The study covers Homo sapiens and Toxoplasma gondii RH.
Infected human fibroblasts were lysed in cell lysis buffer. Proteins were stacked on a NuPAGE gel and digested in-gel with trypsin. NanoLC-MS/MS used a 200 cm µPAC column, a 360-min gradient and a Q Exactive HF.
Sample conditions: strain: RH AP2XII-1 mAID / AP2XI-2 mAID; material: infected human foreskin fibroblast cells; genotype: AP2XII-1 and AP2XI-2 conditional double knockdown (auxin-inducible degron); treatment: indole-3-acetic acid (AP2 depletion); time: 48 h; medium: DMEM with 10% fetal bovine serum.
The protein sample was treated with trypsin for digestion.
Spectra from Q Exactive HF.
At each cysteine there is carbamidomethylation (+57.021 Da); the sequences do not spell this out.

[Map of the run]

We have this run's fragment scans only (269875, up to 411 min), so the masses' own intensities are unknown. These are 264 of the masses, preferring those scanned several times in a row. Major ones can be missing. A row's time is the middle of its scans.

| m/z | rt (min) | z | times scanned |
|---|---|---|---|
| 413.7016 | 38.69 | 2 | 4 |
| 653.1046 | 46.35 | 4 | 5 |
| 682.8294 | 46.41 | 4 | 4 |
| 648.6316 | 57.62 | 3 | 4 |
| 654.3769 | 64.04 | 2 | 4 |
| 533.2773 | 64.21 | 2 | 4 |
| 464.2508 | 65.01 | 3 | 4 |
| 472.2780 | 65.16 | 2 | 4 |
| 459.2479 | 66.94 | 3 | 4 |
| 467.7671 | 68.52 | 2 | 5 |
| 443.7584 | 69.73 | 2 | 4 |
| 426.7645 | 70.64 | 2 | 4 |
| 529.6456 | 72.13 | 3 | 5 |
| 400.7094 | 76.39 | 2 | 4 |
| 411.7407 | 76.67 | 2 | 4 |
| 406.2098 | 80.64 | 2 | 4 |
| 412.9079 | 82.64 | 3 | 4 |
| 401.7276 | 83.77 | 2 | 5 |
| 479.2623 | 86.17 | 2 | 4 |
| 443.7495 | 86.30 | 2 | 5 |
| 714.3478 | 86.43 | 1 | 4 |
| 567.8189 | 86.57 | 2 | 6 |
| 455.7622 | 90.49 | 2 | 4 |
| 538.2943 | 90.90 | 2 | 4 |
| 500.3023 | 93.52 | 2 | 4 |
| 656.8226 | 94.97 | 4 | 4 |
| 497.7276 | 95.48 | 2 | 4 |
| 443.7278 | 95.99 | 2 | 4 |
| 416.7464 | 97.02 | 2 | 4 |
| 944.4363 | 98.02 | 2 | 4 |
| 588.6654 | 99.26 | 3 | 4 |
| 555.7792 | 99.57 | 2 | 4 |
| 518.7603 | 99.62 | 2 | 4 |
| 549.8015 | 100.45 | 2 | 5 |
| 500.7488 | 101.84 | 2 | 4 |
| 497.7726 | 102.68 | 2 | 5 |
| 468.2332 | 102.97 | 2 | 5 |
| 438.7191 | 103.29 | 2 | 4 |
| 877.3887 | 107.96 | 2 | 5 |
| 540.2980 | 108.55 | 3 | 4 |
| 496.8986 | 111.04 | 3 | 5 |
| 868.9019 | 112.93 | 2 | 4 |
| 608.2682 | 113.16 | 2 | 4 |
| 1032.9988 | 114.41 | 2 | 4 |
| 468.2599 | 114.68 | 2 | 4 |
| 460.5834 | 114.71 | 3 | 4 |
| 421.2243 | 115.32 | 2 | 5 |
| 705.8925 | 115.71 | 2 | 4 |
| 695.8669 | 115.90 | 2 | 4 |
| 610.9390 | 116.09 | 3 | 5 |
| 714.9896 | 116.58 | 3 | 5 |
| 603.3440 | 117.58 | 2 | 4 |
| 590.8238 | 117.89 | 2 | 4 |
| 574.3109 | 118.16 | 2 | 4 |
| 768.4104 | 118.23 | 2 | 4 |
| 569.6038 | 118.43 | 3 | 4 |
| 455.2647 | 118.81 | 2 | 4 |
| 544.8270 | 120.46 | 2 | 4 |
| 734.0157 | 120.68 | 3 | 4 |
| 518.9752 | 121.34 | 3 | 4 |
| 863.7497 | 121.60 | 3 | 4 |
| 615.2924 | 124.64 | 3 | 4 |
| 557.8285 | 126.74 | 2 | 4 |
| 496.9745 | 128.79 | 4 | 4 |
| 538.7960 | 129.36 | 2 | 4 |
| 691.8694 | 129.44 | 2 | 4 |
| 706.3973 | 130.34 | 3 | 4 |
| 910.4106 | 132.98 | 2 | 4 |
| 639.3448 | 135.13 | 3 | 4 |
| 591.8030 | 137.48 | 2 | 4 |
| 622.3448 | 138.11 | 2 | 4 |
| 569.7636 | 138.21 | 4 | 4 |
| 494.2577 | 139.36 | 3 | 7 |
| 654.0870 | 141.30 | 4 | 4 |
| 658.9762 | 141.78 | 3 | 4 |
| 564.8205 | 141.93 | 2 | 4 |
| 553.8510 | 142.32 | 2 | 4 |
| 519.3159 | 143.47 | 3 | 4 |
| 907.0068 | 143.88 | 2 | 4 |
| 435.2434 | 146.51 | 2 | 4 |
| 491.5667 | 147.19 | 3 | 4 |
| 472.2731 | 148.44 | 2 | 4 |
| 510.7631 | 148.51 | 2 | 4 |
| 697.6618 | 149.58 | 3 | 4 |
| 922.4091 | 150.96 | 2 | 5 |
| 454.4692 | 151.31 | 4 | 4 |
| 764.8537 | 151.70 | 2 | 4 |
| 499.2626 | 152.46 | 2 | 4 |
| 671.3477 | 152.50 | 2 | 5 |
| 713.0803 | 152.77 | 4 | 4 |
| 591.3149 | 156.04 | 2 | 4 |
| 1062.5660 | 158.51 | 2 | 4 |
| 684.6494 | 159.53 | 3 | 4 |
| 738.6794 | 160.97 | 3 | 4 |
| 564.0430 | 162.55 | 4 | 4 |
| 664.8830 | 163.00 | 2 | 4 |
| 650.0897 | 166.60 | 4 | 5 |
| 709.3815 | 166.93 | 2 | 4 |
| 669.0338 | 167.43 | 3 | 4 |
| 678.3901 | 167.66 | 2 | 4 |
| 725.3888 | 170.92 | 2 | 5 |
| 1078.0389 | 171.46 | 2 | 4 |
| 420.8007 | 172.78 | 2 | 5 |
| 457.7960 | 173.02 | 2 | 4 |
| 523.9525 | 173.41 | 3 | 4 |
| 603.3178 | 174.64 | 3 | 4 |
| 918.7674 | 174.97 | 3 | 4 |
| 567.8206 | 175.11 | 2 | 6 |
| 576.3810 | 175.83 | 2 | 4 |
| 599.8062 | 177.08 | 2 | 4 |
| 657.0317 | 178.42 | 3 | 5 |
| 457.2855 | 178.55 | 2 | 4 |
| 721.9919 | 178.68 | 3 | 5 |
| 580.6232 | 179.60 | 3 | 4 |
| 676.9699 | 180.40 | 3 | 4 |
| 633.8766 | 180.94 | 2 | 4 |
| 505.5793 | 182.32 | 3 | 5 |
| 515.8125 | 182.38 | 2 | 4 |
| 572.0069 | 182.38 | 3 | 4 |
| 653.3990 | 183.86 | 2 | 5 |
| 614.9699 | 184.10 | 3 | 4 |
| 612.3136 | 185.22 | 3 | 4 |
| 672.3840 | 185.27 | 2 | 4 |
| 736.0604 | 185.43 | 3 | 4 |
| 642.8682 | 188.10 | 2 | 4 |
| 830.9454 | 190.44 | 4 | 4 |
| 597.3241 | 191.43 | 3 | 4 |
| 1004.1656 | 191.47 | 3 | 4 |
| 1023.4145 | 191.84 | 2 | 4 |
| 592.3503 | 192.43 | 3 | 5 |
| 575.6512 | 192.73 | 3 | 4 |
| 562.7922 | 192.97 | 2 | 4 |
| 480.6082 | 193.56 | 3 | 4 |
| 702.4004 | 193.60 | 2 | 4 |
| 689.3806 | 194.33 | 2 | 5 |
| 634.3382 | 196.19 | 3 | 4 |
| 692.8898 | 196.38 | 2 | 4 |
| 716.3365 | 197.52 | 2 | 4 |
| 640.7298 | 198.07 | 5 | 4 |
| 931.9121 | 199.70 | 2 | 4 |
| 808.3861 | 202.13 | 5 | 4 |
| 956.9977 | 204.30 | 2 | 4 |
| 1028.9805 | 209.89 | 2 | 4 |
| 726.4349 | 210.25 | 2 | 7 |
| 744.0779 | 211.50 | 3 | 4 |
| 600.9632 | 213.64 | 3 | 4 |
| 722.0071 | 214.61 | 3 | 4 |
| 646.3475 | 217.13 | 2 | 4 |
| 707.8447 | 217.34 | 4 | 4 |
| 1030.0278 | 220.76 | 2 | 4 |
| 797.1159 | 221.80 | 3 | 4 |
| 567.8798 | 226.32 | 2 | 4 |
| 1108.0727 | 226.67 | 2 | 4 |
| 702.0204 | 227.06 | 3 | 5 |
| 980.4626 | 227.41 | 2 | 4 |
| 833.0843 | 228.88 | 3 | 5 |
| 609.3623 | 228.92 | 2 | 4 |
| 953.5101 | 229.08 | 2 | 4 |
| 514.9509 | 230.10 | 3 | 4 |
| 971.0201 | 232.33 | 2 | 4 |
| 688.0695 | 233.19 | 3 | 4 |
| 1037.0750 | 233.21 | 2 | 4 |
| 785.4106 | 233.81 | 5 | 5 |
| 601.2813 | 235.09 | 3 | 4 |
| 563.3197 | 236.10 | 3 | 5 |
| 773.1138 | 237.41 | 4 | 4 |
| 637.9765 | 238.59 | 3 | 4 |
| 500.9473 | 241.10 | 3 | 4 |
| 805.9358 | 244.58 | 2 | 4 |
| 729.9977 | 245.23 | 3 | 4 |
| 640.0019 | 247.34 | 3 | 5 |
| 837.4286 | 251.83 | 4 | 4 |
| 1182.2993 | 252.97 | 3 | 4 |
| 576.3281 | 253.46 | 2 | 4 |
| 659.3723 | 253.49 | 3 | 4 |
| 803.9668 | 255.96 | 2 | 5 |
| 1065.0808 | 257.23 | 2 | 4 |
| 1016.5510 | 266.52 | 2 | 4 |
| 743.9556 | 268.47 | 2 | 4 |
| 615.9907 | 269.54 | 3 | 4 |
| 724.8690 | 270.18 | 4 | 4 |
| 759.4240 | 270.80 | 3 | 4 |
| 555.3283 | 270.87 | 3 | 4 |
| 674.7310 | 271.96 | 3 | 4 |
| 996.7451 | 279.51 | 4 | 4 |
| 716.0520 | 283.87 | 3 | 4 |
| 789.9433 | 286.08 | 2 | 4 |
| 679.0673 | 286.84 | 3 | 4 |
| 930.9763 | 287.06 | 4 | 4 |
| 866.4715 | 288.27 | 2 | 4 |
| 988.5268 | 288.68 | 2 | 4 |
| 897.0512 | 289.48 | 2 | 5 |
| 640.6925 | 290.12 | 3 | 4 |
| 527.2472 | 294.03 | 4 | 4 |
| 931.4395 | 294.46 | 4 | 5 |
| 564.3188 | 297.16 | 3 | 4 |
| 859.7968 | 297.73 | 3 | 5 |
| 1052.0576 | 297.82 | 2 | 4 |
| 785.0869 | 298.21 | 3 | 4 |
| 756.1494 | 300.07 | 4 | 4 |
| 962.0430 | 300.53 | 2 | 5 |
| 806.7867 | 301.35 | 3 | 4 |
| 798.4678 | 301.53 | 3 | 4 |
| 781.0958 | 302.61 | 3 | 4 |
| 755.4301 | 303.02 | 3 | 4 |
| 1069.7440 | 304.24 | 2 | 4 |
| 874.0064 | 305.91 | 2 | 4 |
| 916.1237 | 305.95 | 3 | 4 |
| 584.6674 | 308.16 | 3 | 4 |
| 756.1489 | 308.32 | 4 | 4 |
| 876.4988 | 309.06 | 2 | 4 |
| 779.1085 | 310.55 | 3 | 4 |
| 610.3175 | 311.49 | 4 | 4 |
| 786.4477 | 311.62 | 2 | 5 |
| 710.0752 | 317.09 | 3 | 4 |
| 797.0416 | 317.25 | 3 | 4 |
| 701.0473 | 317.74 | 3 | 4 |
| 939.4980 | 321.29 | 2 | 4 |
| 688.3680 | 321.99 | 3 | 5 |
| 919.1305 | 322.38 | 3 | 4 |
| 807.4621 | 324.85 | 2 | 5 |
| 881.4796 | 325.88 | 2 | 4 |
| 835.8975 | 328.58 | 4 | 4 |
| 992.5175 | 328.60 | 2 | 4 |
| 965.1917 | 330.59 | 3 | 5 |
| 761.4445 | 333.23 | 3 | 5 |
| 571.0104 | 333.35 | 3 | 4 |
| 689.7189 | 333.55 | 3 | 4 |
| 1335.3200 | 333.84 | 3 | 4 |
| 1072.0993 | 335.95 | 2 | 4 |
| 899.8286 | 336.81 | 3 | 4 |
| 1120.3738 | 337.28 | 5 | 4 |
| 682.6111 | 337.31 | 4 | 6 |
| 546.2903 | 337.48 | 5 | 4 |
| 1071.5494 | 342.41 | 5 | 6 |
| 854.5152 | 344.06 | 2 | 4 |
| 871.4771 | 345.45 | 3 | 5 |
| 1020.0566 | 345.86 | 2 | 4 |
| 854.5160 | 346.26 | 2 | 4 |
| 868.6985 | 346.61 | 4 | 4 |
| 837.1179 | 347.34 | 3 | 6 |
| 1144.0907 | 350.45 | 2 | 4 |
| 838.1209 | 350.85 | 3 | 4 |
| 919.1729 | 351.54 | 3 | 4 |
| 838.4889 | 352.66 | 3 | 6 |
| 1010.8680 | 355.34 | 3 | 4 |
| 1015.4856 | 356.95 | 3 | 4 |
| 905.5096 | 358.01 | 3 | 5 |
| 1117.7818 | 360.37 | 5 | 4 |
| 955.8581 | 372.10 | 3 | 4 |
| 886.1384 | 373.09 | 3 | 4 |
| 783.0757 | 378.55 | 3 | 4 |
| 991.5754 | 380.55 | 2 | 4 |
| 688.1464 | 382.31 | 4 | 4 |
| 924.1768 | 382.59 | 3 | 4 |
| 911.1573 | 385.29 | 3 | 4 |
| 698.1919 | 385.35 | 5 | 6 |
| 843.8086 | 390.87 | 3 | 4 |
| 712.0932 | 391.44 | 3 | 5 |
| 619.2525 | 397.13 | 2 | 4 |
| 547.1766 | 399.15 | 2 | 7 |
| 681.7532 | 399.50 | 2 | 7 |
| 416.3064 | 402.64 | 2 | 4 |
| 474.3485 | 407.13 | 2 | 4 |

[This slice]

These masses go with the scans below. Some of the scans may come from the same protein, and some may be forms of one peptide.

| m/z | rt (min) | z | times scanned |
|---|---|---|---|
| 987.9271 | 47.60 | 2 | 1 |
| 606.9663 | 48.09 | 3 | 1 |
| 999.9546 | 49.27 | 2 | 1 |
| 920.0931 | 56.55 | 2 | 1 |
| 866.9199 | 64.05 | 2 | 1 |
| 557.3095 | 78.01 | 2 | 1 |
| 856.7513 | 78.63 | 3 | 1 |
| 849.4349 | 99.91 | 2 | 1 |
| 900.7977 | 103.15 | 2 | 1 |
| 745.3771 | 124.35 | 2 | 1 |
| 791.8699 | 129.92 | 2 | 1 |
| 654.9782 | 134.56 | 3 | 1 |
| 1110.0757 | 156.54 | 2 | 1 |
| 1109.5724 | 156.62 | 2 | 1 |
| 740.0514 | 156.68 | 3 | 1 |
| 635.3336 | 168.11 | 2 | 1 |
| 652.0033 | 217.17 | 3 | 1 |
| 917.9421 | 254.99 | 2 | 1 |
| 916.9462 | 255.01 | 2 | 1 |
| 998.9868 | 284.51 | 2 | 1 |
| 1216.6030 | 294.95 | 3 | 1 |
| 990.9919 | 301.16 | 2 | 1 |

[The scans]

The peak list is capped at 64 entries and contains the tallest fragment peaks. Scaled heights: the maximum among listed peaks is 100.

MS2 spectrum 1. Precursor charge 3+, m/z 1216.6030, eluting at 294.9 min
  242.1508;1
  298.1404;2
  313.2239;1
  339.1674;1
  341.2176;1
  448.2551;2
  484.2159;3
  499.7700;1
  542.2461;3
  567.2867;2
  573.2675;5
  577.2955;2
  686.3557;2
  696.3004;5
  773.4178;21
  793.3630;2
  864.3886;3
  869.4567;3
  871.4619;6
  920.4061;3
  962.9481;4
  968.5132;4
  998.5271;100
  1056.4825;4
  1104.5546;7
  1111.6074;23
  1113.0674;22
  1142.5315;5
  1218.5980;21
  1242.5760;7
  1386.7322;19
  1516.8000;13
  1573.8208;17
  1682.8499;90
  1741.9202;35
Top candidate: LAGVPTVEDPDFLEEGMYPAEFQLPQPVESSVR with an M+1 precursor (90%)
Protein: SNF2 family N-terminal domain containing protein (BN1205_060250, B9Q6I4, Toxoplasma gondii)
Fragment assignments:
448.2551,y4
577.2955,y5
773.4178,y7
998.5271,y9
499.7700,y9++
1111.6074,y10
1386.7322,y12
242.1508,b3
341.2176,b4
313.2239,a4
298.1404,internal-PAE
542.2461,internal-PTVED
573.2675,internal-PAEFQ
686.3557,internal-PAEFQL

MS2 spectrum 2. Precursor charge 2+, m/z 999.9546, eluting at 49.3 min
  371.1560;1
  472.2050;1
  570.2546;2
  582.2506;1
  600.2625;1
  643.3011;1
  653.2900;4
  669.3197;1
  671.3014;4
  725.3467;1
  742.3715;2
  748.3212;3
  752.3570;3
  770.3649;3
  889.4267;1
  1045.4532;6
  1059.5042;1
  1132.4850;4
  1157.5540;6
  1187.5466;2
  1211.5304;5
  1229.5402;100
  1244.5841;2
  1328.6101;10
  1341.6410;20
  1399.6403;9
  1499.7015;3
Top candidate: TPTGDQAVPSPAEGENDASR (90%)
Protein: SNF2 family N-terminal domain containing protein (BN1205_060250, B9Q6I4, Toxoplasma gondii)
Fragment assignments:
748.3212,y7
1045.4532,y10
1132.4850,y11
1229.5402,y12
1328.6101,y13
1399.6403,y14
472.2050,b5
600.2625,b6
671.3014,b7
770.3649,b8
1211.5304,y12-H2O
582.2506,b6-H2O
653.2900,b7-H2O
752.3570,b8-H2O
643.3011,a7
742.3715,a8
371.1560,internal-PTGD
570.2546,internal-PTGDQA

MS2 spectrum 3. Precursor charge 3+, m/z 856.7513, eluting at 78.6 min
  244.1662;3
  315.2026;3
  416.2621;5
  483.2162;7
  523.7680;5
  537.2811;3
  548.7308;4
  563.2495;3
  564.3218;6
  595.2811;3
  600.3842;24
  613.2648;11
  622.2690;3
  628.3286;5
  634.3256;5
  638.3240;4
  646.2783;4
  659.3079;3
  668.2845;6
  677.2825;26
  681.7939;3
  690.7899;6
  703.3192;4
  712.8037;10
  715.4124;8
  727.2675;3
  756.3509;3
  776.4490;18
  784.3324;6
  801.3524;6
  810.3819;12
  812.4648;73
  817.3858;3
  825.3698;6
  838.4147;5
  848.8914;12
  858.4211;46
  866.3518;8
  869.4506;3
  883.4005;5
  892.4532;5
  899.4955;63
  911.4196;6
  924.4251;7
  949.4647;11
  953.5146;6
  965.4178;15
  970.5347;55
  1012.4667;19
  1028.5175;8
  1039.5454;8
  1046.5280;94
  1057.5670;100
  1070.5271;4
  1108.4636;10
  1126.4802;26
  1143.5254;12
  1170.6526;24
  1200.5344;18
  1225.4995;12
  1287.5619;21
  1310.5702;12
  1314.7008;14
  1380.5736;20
Top candidate: ASQIHTGNDSDQGSLSASPDALQLR (99%)
Protein: SNF2 family N-terminal domain containing protein (BN1205_060250, B9Q6I4, Toxoplasma gondii)
Fragment assignments:
416.2621,y3
600.3842,y5
715.4124,y6
812.4648,y7
899.4955,y8
970.5347,y9
1057.5670,y10
1170.6526,y11
1314.7008,y13
537.2811,b5
638.3240,b6
924.4251,b9
1126.4802,b11
953.5146,y9-NH3
1108.4636,b11-H2O
1380.5736,b14-H2O
690.7899,b14-H2O++
Looks chimeric with: SVEM(ox)HHEVMEQAVPGDNVGFNVK/3 at m/z 857.07, with b7 866.3518, y8 892.4532, b8 965.4178, y10 1046.5280, b10 1225.4995

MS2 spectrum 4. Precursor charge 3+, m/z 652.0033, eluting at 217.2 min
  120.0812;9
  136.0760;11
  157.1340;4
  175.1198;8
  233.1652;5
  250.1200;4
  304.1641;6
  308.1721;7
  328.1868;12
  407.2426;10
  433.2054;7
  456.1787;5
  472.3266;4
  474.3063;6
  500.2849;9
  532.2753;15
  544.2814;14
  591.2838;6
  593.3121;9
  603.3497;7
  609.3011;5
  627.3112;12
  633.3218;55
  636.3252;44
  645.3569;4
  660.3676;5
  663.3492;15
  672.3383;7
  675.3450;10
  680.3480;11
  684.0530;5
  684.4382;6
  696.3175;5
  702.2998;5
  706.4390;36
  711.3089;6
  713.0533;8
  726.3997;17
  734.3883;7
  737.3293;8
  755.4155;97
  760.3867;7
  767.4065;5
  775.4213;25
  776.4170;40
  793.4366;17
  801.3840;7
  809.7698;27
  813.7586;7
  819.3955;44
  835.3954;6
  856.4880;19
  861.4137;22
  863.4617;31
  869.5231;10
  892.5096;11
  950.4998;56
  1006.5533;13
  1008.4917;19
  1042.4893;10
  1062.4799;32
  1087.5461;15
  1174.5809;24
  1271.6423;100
Top candidate: AVHVWSLVNEWTVEER (99%)
Protein: SNF2 family N-terminal domain containing protein (BN1205_060250, B9Q6I4, Toxoplasma gondii)
Fragment assignments:
175.1198,y1
304.1641,y2
433.2054,y3
532.2753,y4
633.3218,y5
819.3955,y6
1062.4799,y8
308.1721,b3
407.2426,b4
593.3121,b5
680.3480,b6
793.4366,b7
892.5096,b8
1006.5533,b9
801.3840,y6-H2O
672.3383,y11-H2O++
775.4213,b7-H2O

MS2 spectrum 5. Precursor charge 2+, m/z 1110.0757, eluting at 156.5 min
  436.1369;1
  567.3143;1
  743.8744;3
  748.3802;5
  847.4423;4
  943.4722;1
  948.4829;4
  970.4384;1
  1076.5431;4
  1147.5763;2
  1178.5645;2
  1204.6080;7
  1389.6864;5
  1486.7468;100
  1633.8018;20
Top candidate: AETVALFPGQGAQTVGMGVASAR with an M+1 precursor (90%)
Protein: Acyl transferase domain-containing protein (BN1205_066950, V4ZJM0, Toxoplasma gondii)
Fragment assignments:
748.3802,y8
847.4423,y9
948.4829,y10
1076.5431,y11
1147.5763,y12
1204.6080,y13
1389.6864,y15
1486.7468,y16
743.8744,y16++
1633.8018,y17
567.3143,b6-H2O

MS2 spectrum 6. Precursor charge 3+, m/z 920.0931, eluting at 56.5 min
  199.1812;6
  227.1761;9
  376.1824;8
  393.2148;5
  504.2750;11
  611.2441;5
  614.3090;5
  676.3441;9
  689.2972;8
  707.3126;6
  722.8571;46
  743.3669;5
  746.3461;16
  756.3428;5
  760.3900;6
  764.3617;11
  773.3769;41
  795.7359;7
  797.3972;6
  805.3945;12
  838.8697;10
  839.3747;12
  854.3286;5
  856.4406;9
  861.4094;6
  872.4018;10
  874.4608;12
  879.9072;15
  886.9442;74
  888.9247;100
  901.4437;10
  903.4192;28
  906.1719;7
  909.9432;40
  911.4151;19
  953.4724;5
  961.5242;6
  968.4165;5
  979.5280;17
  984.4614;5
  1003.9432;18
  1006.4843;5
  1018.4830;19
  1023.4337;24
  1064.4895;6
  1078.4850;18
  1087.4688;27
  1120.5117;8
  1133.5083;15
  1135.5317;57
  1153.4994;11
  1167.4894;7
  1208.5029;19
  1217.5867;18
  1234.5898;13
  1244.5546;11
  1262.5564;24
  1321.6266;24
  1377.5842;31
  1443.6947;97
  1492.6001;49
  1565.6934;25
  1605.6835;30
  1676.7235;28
Top candidate: LLVQNQQEEALDDEDEEQQKGGDK (90%)
Protein: SNF2 family N-terminal domain containing protein (BN1205_060250, B9Q6I4, Toxoplasma gondii)
Fragment assignments:
376.1824,y4
504.2750,y5
760.3900,y7
1018.4830,y9
1133.5083,y10
1262.5564,y11
1377.5842,y12
689.2972,y12++
1492.6001,y13
1605.6835,y14
1676.7235,y15
838.8697,y15++
227.1761,b2
743.3669,y7-NH3
872.4018,y8-NH3
1244.5546,y11-H2O
1023.4337,y18-NH3++
1087.4688,y19-NH3++
1208.5029,y21-NH3++
199.1812,a2
839.3747,y15++ isotope
Looks chimeric with: KM(ox)EDSVGCLETAEEVK/2 at m/z 920.92, with y7 805.3945, y10 1135.5317, y12 1321.6266, y14 1565.6934

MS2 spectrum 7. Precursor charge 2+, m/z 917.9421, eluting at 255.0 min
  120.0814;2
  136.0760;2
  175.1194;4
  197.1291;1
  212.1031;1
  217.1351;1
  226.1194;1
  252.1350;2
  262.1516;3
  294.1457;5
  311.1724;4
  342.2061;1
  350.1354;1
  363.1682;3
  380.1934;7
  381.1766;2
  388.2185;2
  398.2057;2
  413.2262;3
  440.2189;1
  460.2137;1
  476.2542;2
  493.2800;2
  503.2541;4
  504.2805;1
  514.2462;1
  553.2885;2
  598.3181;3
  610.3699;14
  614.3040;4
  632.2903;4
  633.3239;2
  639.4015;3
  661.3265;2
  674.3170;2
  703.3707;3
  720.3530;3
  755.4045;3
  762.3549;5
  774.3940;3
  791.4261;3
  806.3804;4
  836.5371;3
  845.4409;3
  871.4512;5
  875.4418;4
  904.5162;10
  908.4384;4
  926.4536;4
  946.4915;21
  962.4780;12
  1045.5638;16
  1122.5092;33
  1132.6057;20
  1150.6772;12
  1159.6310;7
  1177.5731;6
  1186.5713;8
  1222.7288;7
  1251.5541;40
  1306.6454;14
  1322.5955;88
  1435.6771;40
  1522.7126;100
Top candidate: NPVSIAECSLEELTDR with an M+2 precursor (99%)
Protein: SNF2 family N-terminal domain containing protein (BN1205_060250, B9Q6I4, Toxoplasma gondii)
Fragment assignments:
175.1194,y1
504.2805,y4
633.3239,y5
762.3549,y6
875.4418,y7
962.4780,y8
1122.5092,y9
1251.5541,y10
1322.5955,y11
1435.6771,y12
1522.7126,y13
212.1031,b2
311.1724,b3
398.2057,b4
294.1457,b3-NH3
380.1934,b4-H2O
381.1766,b4-NH3
493.2800,b5-H2O
908.4384,precursor-NH3++
197.1291,internal-PV

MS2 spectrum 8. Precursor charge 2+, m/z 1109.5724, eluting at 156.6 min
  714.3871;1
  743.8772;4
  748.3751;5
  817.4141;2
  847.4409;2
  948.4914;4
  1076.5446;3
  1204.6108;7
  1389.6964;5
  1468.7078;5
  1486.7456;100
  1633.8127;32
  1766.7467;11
Top candidate: AETVALFPGQGAQTVGMGVASAR (90%)
Protein: Acyl transferase domain-containing protein (BN1205_066950, V4ZJM0, Toxoplasma gondii)
Fragment assignments:
748.3751,y8
847.4409,y9
948.4914,y10
1076.5446,y11
1204.6108,y13
1389.6964,y15
1486.7456,y16
743.8772,y16++
1633.8127,y17
817.4141,y17++
1468.7078,y16-H2O
714.3871,b7-H2O

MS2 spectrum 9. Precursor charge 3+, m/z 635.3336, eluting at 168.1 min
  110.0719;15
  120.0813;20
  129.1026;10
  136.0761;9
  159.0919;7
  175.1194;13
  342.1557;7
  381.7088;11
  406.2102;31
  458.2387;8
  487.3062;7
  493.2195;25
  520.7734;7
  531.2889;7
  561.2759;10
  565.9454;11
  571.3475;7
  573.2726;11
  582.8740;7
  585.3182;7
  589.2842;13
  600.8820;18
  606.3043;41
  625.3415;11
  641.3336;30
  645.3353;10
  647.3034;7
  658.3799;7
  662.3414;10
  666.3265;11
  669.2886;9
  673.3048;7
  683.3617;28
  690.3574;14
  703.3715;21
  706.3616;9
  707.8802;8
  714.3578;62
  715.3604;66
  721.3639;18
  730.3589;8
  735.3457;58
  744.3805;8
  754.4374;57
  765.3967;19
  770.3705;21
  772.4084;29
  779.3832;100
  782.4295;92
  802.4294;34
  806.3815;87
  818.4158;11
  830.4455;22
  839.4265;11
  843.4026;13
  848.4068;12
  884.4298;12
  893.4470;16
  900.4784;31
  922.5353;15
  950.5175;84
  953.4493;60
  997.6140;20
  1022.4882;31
Top candidate: NPARPFVPAFAELSACR with an M+1 precursor (90%)
Fragment assignments:
175.1194,y1
493.2195,y4
606.3043,y5
735.3457,y6
806.3815,y7
953.4493,y8
561.2759,y10++
683.3617,b6
782.4295,b7
950.5175,b9
765.3967,b7-NH3
754.4374,a7
120.0813,immonium F

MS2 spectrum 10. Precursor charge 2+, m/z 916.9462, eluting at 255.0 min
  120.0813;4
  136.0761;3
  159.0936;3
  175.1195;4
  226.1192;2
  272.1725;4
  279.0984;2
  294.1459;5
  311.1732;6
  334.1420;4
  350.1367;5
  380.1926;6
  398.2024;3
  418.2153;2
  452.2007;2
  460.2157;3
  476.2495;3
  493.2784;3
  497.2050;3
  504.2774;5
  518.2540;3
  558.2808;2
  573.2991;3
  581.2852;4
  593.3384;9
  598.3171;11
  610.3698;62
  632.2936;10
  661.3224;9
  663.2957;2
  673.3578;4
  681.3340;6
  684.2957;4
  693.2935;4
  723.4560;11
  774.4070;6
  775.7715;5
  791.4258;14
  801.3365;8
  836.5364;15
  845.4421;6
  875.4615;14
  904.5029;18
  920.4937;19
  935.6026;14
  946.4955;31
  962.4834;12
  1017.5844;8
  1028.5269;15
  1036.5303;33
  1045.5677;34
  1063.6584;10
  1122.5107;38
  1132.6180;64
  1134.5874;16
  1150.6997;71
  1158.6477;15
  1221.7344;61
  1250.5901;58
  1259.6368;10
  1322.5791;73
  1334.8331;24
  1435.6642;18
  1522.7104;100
Top candidate: NPVSIAECSLEELTDR (90%)
Protein: SNF2 family N-terminal domain containing protein (BN1205_060250, B9Q6I4, Toxoplasma gondii)
Fragment assignments:
175.1195,y1
504.2774,y4
875.4615,y7
962.4834,y8
1122.5107,y9
1322.5791,y11
1435.6642,y12
1522.7104,y13
311.1732,b3
398.2024,b4
294.1459,b3-NH3
380.1926,b4-H2O
493.2784,b5-H2O
Looks chimeric with: YDAFLASQVLIPQIPR/2 at m/z 916.01, with y2 272.1725, b2 279.0984, b3 350.1367, b4 497.2050, y5 610.3698, y6 723.4560, y7 836.5364, y8 935.6026, y9 1063.6584, y10 1150.6997, y11 1221.7344

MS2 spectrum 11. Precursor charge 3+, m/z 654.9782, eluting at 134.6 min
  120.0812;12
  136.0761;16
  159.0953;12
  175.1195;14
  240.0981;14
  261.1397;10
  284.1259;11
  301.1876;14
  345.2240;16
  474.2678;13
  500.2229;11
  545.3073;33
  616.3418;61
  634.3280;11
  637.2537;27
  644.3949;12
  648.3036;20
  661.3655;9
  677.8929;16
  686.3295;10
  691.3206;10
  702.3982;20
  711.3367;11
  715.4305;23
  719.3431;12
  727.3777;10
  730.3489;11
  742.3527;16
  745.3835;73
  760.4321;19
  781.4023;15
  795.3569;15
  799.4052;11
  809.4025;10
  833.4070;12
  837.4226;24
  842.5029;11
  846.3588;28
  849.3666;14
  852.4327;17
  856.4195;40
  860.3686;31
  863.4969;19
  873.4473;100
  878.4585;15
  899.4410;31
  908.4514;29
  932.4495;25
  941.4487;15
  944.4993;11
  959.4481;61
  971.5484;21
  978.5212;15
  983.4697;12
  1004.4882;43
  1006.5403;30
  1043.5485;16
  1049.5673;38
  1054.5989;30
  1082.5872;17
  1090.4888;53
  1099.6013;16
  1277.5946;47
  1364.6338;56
Top candidate: VSGAFHSCLMQEAAEGLR (99%)
Protein: Acyl transferase domain-containing protein (BN1205_066950, V4ZJM0, Toxoplasma gondii)
Fragment assignments:
175.1195,y1
345.2240,y3
474.2678,y4
545.3073,y5
616.3418,y6
745.3835,y7
873.4473,y8
1004.4882,y9
1277.5946,y11
1364.6338,y12
686.3295,b7
846.3588,b8
959.4481,b9
1090.4888,b10
727.3777,y7-H2O
856.4195,y8-NH3
742.3527,y13-H2O++
120.0812,immonium F

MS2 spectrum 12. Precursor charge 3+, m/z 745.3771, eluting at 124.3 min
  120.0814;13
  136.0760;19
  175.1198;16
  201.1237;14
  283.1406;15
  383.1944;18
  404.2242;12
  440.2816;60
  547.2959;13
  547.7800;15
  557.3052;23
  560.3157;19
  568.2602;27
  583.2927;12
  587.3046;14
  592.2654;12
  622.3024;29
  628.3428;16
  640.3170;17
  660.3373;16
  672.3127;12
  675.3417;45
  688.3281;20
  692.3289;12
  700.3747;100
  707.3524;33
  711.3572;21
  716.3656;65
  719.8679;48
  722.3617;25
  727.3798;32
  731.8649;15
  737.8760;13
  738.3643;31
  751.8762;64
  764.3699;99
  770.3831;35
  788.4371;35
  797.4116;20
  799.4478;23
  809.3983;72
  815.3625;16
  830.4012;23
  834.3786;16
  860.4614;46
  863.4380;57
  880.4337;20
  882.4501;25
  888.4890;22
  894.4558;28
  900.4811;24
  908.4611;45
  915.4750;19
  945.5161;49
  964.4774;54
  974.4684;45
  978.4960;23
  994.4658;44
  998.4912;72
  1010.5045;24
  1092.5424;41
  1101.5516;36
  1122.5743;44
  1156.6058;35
Relative to scan 8, the neutral mass is about 15.98 Da heavier. Moved by the same mass, divided by the ion's charge: that scan's y8 to 764.3699, y9 to 863.4380, y10 to 964.4774, y11 to 1092.5424, y16++ to 751.8762.
Top candidate: AETVALFPGQGAQTVGM(ox)GVASAR (90%)
Protein: Acyl transferase domain-containing protein (BN1205_066950, V4ZJM0, Toxoplasma gondii)
Fragment assignments:
175.1198,y1
404.2242,y4
560.3157,y6
707.3524,y7
764.3699,y8
863.4380,y9
964.4774,y10
1092.5424,y11
751.8762,y16++
700.3747,y8-CH4SO
900.4811,y10-CH4SO
1156.6058,y13-CH4SO
719.8679,y16-CH4SO++
908.4611,y19-H2O++
383.1944,b4-H2O
283.1406,internal-PGQ
120.0814,immonium F

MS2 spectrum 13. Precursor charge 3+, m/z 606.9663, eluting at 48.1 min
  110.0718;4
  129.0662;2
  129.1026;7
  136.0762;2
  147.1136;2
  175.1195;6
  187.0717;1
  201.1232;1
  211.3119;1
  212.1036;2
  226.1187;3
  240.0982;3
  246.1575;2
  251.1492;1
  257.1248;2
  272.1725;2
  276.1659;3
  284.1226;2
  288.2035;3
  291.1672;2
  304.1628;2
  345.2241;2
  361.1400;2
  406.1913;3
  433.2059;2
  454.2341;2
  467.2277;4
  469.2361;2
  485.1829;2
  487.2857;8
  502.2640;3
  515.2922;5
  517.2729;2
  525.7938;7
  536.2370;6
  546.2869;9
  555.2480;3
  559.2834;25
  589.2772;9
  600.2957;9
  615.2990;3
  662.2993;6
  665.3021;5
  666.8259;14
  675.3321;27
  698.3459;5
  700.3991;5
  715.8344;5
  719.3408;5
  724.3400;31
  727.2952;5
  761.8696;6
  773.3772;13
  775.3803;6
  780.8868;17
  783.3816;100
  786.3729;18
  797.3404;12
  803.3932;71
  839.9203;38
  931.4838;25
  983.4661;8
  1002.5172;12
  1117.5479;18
Top candidate: QQIDSQDAKQEEELR with an M+2 precursor (99%)
Protein: SNF2 family N-terminal domain containing protein (BN1205_060250, B9Q6I4, Toxoplasma gondii)
Fragment assignments:
175.1195,y1
288.2035,y2
546.2869,y4
675.3321,y5
803.3932,y6
931.4838,y7
1002.5172,y8
1117.5479,y9
559.2834,y9++
666.8259,y11++
724.3400,y12++
780.8868,y13++
257.1248,b2
786.3729,y6-NH3
715.8344,y12-NH3++
240.0982,b2-NH3
467.2277,b4-H2O
555.2480,b5-NH3
797.3404,b7-H2O
600.2957,precursor-H2O+++
187.0717,internal-DA

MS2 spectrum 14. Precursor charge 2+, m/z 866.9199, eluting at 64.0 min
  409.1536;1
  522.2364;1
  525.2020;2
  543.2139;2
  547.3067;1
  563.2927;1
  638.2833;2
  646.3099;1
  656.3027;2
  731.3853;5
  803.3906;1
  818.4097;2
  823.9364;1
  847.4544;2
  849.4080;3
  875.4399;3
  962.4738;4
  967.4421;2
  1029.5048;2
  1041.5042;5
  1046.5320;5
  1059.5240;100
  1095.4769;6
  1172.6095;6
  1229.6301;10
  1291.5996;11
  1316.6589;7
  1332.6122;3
Top candidate: SAGGGSSGLPSGSPAGSFPR (90%)
Protein: SNF2 family N-terminal domain containing protein (BN1205_060250, B9Q6I4, Toxoplasma gondii)
Fragment assignments:
563.2927,y5
731.3853,y7
818.4097,y8
875.4399,y9
962.4738,y10
1059.5240,y11
1172.6095,y12
1229.6301,y13
1316.6589,y14
1041.5042,y11-H2O
543.2139,b8-H2O
656.3027,b9-H2O

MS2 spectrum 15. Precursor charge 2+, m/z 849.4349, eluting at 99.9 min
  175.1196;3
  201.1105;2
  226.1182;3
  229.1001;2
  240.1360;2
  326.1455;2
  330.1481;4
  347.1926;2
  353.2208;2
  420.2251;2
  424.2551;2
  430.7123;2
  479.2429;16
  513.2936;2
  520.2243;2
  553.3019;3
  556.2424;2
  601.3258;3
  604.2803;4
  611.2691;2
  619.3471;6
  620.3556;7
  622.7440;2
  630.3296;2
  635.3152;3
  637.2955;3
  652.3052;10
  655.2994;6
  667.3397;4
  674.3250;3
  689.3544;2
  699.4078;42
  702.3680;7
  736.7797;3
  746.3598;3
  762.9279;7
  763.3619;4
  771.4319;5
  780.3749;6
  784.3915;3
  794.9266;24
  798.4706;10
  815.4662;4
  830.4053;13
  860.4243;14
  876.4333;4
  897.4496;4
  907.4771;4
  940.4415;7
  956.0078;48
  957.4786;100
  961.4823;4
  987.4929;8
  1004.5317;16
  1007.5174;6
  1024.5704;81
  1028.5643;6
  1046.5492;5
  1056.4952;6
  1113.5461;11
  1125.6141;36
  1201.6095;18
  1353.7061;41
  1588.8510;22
Top candidate: GGAGTPMTPEVPAALAEK with an M+1 precursor (75%)
Protein: SNF2 family N-terminal domain containing protein (BN1205_060250, B9Q6I4, Toxoplasma gondii), if the peptide is right
Fragment assignments:
347.1926,y3
699.4078,y7
798.4706,y8
1024.5704,y10
1125.6141,y11
1353.7061,y13
326.1455,b5-H2O
240.1360,internal-PAA
330.1481,internal-TPM
353.2208,internal-PAAL
424.2551,internal-PAALA
553.3019,internal-PAALAE
556.2424,internal-PMTPE

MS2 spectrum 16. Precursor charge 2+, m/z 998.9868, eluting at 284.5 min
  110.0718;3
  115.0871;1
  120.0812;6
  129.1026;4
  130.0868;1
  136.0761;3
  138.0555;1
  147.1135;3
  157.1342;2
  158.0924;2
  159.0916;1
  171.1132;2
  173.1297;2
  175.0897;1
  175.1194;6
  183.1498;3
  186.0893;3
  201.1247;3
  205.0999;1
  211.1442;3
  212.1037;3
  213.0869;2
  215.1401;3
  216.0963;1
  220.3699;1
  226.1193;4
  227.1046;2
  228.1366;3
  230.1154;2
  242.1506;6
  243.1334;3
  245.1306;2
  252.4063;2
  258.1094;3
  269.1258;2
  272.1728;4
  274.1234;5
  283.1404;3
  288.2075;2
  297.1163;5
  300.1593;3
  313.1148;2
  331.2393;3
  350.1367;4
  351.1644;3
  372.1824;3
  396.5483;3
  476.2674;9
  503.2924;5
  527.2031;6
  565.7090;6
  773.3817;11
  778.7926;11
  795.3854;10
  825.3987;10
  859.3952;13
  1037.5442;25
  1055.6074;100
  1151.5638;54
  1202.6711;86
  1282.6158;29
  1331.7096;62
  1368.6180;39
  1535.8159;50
Top candidate: GM(ox)QEGFEFGPGGVLVGLMR (90%)
Protein: Acyl transferase domain-containing protein (BN1205_066950, V4ZJM0, Toxoplasma gondii)
Fragment assignments:
175.1194,y1
476.2674,y4
1055.6074,y11
1202.6711,y12
1331.7096,y13
1535.8159,y15
158.0924,y1-NH3
269.1258,b3-CH4SO
171.1132,internal-GL
205.0999,internal-GF
212.1037,internal-GPG
230.1154,internal-QE-CO
245.1306,internal-LM
258.1094,internal-QE
120.0812,immonium F

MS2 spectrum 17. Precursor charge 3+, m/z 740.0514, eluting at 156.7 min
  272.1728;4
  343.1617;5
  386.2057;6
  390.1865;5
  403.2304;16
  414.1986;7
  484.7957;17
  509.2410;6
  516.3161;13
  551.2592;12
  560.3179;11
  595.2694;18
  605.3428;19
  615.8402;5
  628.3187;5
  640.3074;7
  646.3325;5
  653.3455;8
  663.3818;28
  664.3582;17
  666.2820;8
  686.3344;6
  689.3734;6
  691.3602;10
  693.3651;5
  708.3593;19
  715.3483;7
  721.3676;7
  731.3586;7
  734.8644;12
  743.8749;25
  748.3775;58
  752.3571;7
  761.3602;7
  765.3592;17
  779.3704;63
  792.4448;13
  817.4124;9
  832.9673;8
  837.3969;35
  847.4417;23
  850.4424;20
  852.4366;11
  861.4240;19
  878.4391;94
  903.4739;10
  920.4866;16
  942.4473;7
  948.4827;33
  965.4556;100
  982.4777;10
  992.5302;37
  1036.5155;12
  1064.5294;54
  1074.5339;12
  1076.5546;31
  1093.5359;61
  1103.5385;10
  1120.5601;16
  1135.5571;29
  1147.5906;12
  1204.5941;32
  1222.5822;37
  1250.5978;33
The same neutral mass as scan 8, at another charge and at about the same time. Recurring here: that scan's y8, y9, y10, y11, y13, y16++ and y17++.
Top candidate: AETVALFPGQGAQTVGMGVASAR (90%)
Protein: Acyl transferase domain-containing protein (BN1205_066950, V4ZJM0, Toxoplasma gondii)
Fragment assignments:
560.3179,y6
691.3602,y7
748.3775,y8
847.4417,y9
948.4827,y10
1076.5546,y11
1147.5906,y12
1204.5941,y13
743.8749,y16++
817.4124,y17++
731.3586,y8-NH3
686.3344,y15-H2O++
734.8644,y16-H2O++
386.2057,internal-QTVG

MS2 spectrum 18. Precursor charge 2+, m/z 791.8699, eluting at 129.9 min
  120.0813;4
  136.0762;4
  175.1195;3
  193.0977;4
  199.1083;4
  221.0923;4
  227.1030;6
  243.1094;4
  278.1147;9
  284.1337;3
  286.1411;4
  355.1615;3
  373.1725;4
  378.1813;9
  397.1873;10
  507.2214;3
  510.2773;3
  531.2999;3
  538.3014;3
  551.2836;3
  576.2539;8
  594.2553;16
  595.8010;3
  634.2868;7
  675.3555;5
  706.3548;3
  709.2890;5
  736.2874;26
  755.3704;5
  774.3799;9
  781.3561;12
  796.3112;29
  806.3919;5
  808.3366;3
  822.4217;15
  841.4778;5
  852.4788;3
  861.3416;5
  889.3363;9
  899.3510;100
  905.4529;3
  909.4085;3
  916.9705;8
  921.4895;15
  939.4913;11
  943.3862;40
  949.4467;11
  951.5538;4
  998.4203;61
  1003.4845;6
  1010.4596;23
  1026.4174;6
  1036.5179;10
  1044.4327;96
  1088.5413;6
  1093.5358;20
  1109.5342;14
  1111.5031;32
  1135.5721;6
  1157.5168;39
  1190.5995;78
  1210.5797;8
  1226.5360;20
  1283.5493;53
Top candidate: VSLGDLVYCSGCPR (99%)
Protein: SNF2 family N-terminal domain containing protein (BN1205_060250, B9Q6I4, Toxoplasma gondii)
Fragment assignments:
175.1195,y1
576.2539,y5
736.2874,y6
899.3510,y7
998.4203,y8
1111.5031,y9
1226.5360,y10
1283.5493,y11
286.1411,internal-LGD
373.1725,internal-SLGD
136.0762,immonium Y
Looks chimeric with: GYGFITFSDSECAK/2 at m/z 791.35, with b2 221.0923, b3 278.1147, y3 378.1813, y4 507.2214, y5 594.2553, y7 796.3112, y8 943.3862, y9 1044.4327, y10 1157.5168

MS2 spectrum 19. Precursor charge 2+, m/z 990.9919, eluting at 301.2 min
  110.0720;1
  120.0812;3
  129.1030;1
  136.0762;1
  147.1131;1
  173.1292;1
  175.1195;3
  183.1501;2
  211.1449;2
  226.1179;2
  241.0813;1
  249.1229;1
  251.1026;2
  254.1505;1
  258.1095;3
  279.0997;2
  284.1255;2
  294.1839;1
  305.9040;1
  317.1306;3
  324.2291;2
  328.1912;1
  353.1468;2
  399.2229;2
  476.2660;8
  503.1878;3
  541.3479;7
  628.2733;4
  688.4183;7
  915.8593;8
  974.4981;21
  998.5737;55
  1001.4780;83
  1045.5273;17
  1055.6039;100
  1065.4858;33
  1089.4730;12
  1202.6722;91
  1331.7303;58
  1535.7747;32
Against scan 16, the neutral mass is about 15.99 Da lighter. Recurring here: that scan's y1, y4, y11, y12 and y13.
Top candidate: GMQEGFEFGPGGVLVGLMR (99%)
Protein: Acyl transferase domain-containing protein (BN1205_066950, V4ZJM0, Toxoplasma gondii)
Fragment assignments:
175.1195,y1
476.2660,y4
688.4183,y6
998.5737,y10
1055.6039,y11
1202.6722,y12
1331.7303,y13
1535.7747,y15
317.1306,b3
503.1878,b5
258.1095,internal-QE
120.0812,immonium F

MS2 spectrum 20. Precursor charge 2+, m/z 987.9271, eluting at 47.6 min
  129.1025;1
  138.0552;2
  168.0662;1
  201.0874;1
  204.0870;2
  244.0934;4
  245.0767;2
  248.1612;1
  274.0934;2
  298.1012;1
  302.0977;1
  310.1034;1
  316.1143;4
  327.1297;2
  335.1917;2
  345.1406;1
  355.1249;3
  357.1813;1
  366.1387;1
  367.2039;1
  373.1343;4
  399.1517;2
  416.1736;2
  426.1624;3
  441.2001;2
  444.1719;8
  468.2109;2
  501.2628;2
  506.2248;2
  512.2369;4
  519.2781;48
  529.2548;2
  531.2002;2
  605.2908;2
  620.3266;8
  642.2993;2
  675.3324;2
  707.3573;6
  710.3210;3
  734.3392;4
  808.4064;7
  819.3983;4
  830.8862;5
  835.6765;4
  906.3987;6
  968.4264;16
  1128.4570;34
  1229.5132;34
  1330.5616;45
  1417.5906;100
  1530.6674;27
Top candidate: AGDEALSTTCCTSTPSSTK with an M+1 precursor (99%)
Protein: SNF2 family N-terminal domain containing protein (BN1205_060250, B9Q6I4, Toxoplasma gondii)
Fragment assignments:
248.1612,y2
335.1917,y3
519.2781,y5
620.3266,y6
707.3573,y7
808.4064,y8
968.4264,y9
1128.4570,y10
1229.5132,y11
1330.5616,y12
1417.5906,y13
1530.6674,y14
244.0934,b3
373.1343,b4
444.1719,b5
129.1025,y1-H2O
501.2628,y5-H2O
355.1249,b4-H2O
426.1624,b5-H2O
345.1406,a4
201.0874,internal-EA
245.0767,internal-DE
298.1012,internal-DEA-H2O
302.0977,internal-GDE
316.1143,internal-DEA

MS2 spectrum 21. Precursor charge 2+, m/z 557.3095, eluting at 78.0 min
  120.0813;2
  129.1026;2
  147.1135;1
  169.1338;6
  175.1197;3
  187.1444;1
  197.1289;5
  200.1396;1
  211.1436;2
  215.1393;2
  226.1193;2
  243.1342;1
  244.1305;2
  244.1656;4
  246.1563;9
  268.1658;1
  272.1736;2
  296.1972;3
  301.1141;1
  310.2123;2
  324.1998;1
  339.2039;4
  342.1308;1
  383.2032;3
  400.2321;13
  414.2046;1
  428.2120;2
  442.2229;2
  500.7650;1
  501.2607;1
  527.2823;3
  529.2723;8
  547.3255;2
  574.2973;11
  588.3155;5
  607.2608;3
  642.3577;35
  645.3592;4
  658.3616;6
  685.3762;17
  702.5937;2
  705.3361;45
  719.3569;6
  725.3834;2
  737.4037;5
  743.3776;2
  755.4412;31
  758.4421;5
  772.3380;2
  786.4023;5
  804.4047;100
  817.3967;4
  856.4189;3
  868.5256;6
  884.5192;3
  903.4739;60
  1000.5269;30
Top candidate: IPVVMNVDAR (99%)
Protein: Acyl transferase domain-containing protein (BN1205_066950, V4ZJM0, Toxoplasma gondii)
Fragment assignments:
175.1197,y1
246.1563,y2
574.2973,y5
705.3361,y6
804.4047,y7
903.4739,y8
1000.5269,y9
500.7650,y9++
211.1436,b2
310.2123,b3
786.4023,y7-H2O
169.1338,internal-PV-CO
197.1289,internal-PV
296.1972,internal-PVV

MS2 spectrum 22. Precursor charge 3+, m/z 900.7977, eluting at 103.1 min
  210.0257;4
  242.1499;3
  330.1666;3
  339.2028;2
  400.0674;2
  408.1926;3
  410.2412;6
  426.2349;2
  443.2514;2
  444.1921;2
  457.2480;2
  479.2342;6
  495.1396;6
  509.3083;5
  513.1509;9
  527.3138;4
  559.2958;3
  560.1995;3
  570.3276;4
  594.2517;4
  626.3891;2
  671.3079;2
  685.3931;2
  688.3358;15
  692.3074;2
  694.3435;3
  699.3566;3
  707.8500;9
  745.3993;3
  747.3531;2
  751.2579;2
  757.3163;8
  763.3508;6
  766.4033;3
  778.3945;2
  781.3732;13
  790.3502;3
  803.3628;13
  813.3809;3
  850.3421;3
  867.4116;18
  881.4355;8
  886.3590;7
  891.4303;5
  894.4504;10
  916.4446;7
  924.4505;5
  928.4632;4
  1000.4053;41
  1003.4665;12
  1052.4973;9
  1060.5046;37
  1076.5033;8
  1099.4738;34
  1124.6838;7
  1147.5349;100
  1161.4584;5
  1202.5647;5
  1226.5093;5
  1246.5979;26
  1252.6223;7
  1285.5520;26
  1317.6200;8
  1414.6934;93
Top candidate: AVAVSVVSAAASGSQPAVSGSLDEQQQR with an M+1 precursor (90%)
Protein: SNF2 family N-terminal domain containing protein (BN1205_060250, B9Q6I4, Toxoplasma gondii)
Fragment assignments:
559.2958,y4
688.3358,y5
803.3628,y6
916.4446,y7
1003.4665,y8
1060.5046,y9
1147.5349,y10
1246.5979,y11
1317.6200,y12
1414.6934,y13
707.8500,y13++
242.1499,b3
527.3138,b6
626.3891,b7
671.3079,y5-NH3
410.2412,b5-H2O
509.3083,b6-H2O
894.4504,precursor-H2O+++

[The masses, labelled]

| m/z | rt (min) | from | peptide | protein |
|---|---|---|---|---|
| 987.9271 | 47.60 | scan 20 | AGDEALSTTCCTSTPSSTK with an M+1 precursor | SNF2 family N-terminal domain containing protein (B9Q6I4) |
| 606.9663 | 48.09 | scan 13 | QQIDSQDAKQEEELR with an M+2 precursor | SNF2 family N-terminal domain containing protein (B9Q6I4) |
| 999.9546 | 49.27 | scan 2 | TPTGDQAVPSPAEGENDASR | SNF2 family N-terminal domain containing protein (B9Q6I4) |
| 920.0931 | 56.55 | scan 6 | LLVQNQQEEALDDEDEEQQKGGDK | SNF2 family N-terminal domain containing protein (B9Q6I4) |
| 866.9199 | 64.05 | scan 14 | SAGGGSSGLPSGSPAGSFPR | SNF2 family N-terminal domain containing protein (B9Q6I4) |
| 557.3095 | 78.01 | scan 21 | IPVVMNVDAR | Acyl transferase domain-containing protein (V4ZJM0) |
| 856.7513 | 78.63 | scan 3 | ASQIHTGNDSDQGSLSASPDALQLR | SNF2 family N-terminal domain containing protein (B9Q6I4) |
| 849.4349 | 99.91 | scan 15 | GGAGTPMTPEVPAALAEK with an M+1 precursor (uncertain) | SNF2 family N-terminal domain containing protein (B9Q6I4), if the peptide is right |
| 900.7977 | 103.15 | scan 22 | AVAVSVVSAAASGSQPAVSGSLDEQQQR with an M+1 precursor | SNF2 family N-terminal domain containing protein (B9Q6I4) |
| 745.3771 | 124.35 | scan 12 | AETVALFPGQGAQTVGM(ox)GVASAR | Acyl transferase domain-containing protein (V4ZJM0) |
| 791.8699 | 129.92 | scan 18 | VSLGDLVYCSGCPR | SNF2 family N-terminal domain containing protein (B9Q6I4) |
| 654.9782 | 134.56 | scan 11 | VSGAFHSCLMQEAAEGLR | Acyl transferase domain-containing protein (V4ZJM0) |
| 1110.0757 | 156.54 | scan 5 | AETVALFPGQGAQTVGMGVASAR with an M+1 precursor | Acyl transferase domain-containing protein (V4ZJM0) |
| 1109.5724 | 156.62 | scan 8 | AETVALFPGQGAQTVGMGVASAR | Acyl transferase domain-containing protein (V4ZJM0) |
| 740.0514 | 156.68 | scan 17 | AETVALFPGQGAQTVGMGVASAR | Acyl transferase domain-containing protein (V4ZJM0) |
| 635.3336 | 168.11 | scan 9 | NPARPFVPAFAELSACR with an M+1 precursor | - |
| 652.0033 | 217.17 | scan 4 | AVHVWSLVNEWTVEER | SNF2 family N-terminal domain containing protein (B9Q6I4) |
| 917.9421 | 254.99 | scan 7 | NPVSIAECSLEELTDR with an M+2 precursor | SNF2 family N-terminal domain containing protein (B9Q6I4) |
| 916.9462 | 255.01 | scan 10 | NPVSIAECSLEELTDR | SNF2 family N-terminal domain containing protein (B9Q6I4) |
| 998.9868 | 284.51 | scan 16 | GM(ox)QEGFEFGPGGVLVGLMR | Acyl transferase domain-containing protein (V4ZJM0) |
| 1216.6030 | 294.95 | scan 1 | LAGVPTVEDPDFLEEGMYPAEFQLPQPVESSVR with an M+1 precursor | SNF2 family N-terminal domain containing protein (B9Q6I4) |
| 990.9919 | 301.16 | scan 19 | GMQEGFEFGPGGVLVGLMR | Acyl transferase domain-containing protein (V4ZJM0) |

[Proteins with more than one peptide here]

- Scans 1, 2, 3, 4, 6, 7, 10, 13, 14, 18, 20 and 22: 11 peptides of SNF2 family N-terminal domain containing protein (BN1205_060250, B9Q6I4, Toxoplasma gondii). These scans cover residues 892-924, 1110-1128, 1316-1331, 1345-1368, 1392-1407, 1531-1550, 1628-1641, 1800-1814, 1862-1889, 1984-2008 and 2223-2242 of its 2556 residues. Scan 15 may belong here too.
- Scans 5, 8, 11, 12, 16, 17, 19 and 21: 4 peptides of Acyl transferase domain-containing protein (BN1205_066950, V4ZJM0, Toxoplasma gondii). These scans cover residues 177-199, 400-417, 430-439 and 472-490 of its 502 residues.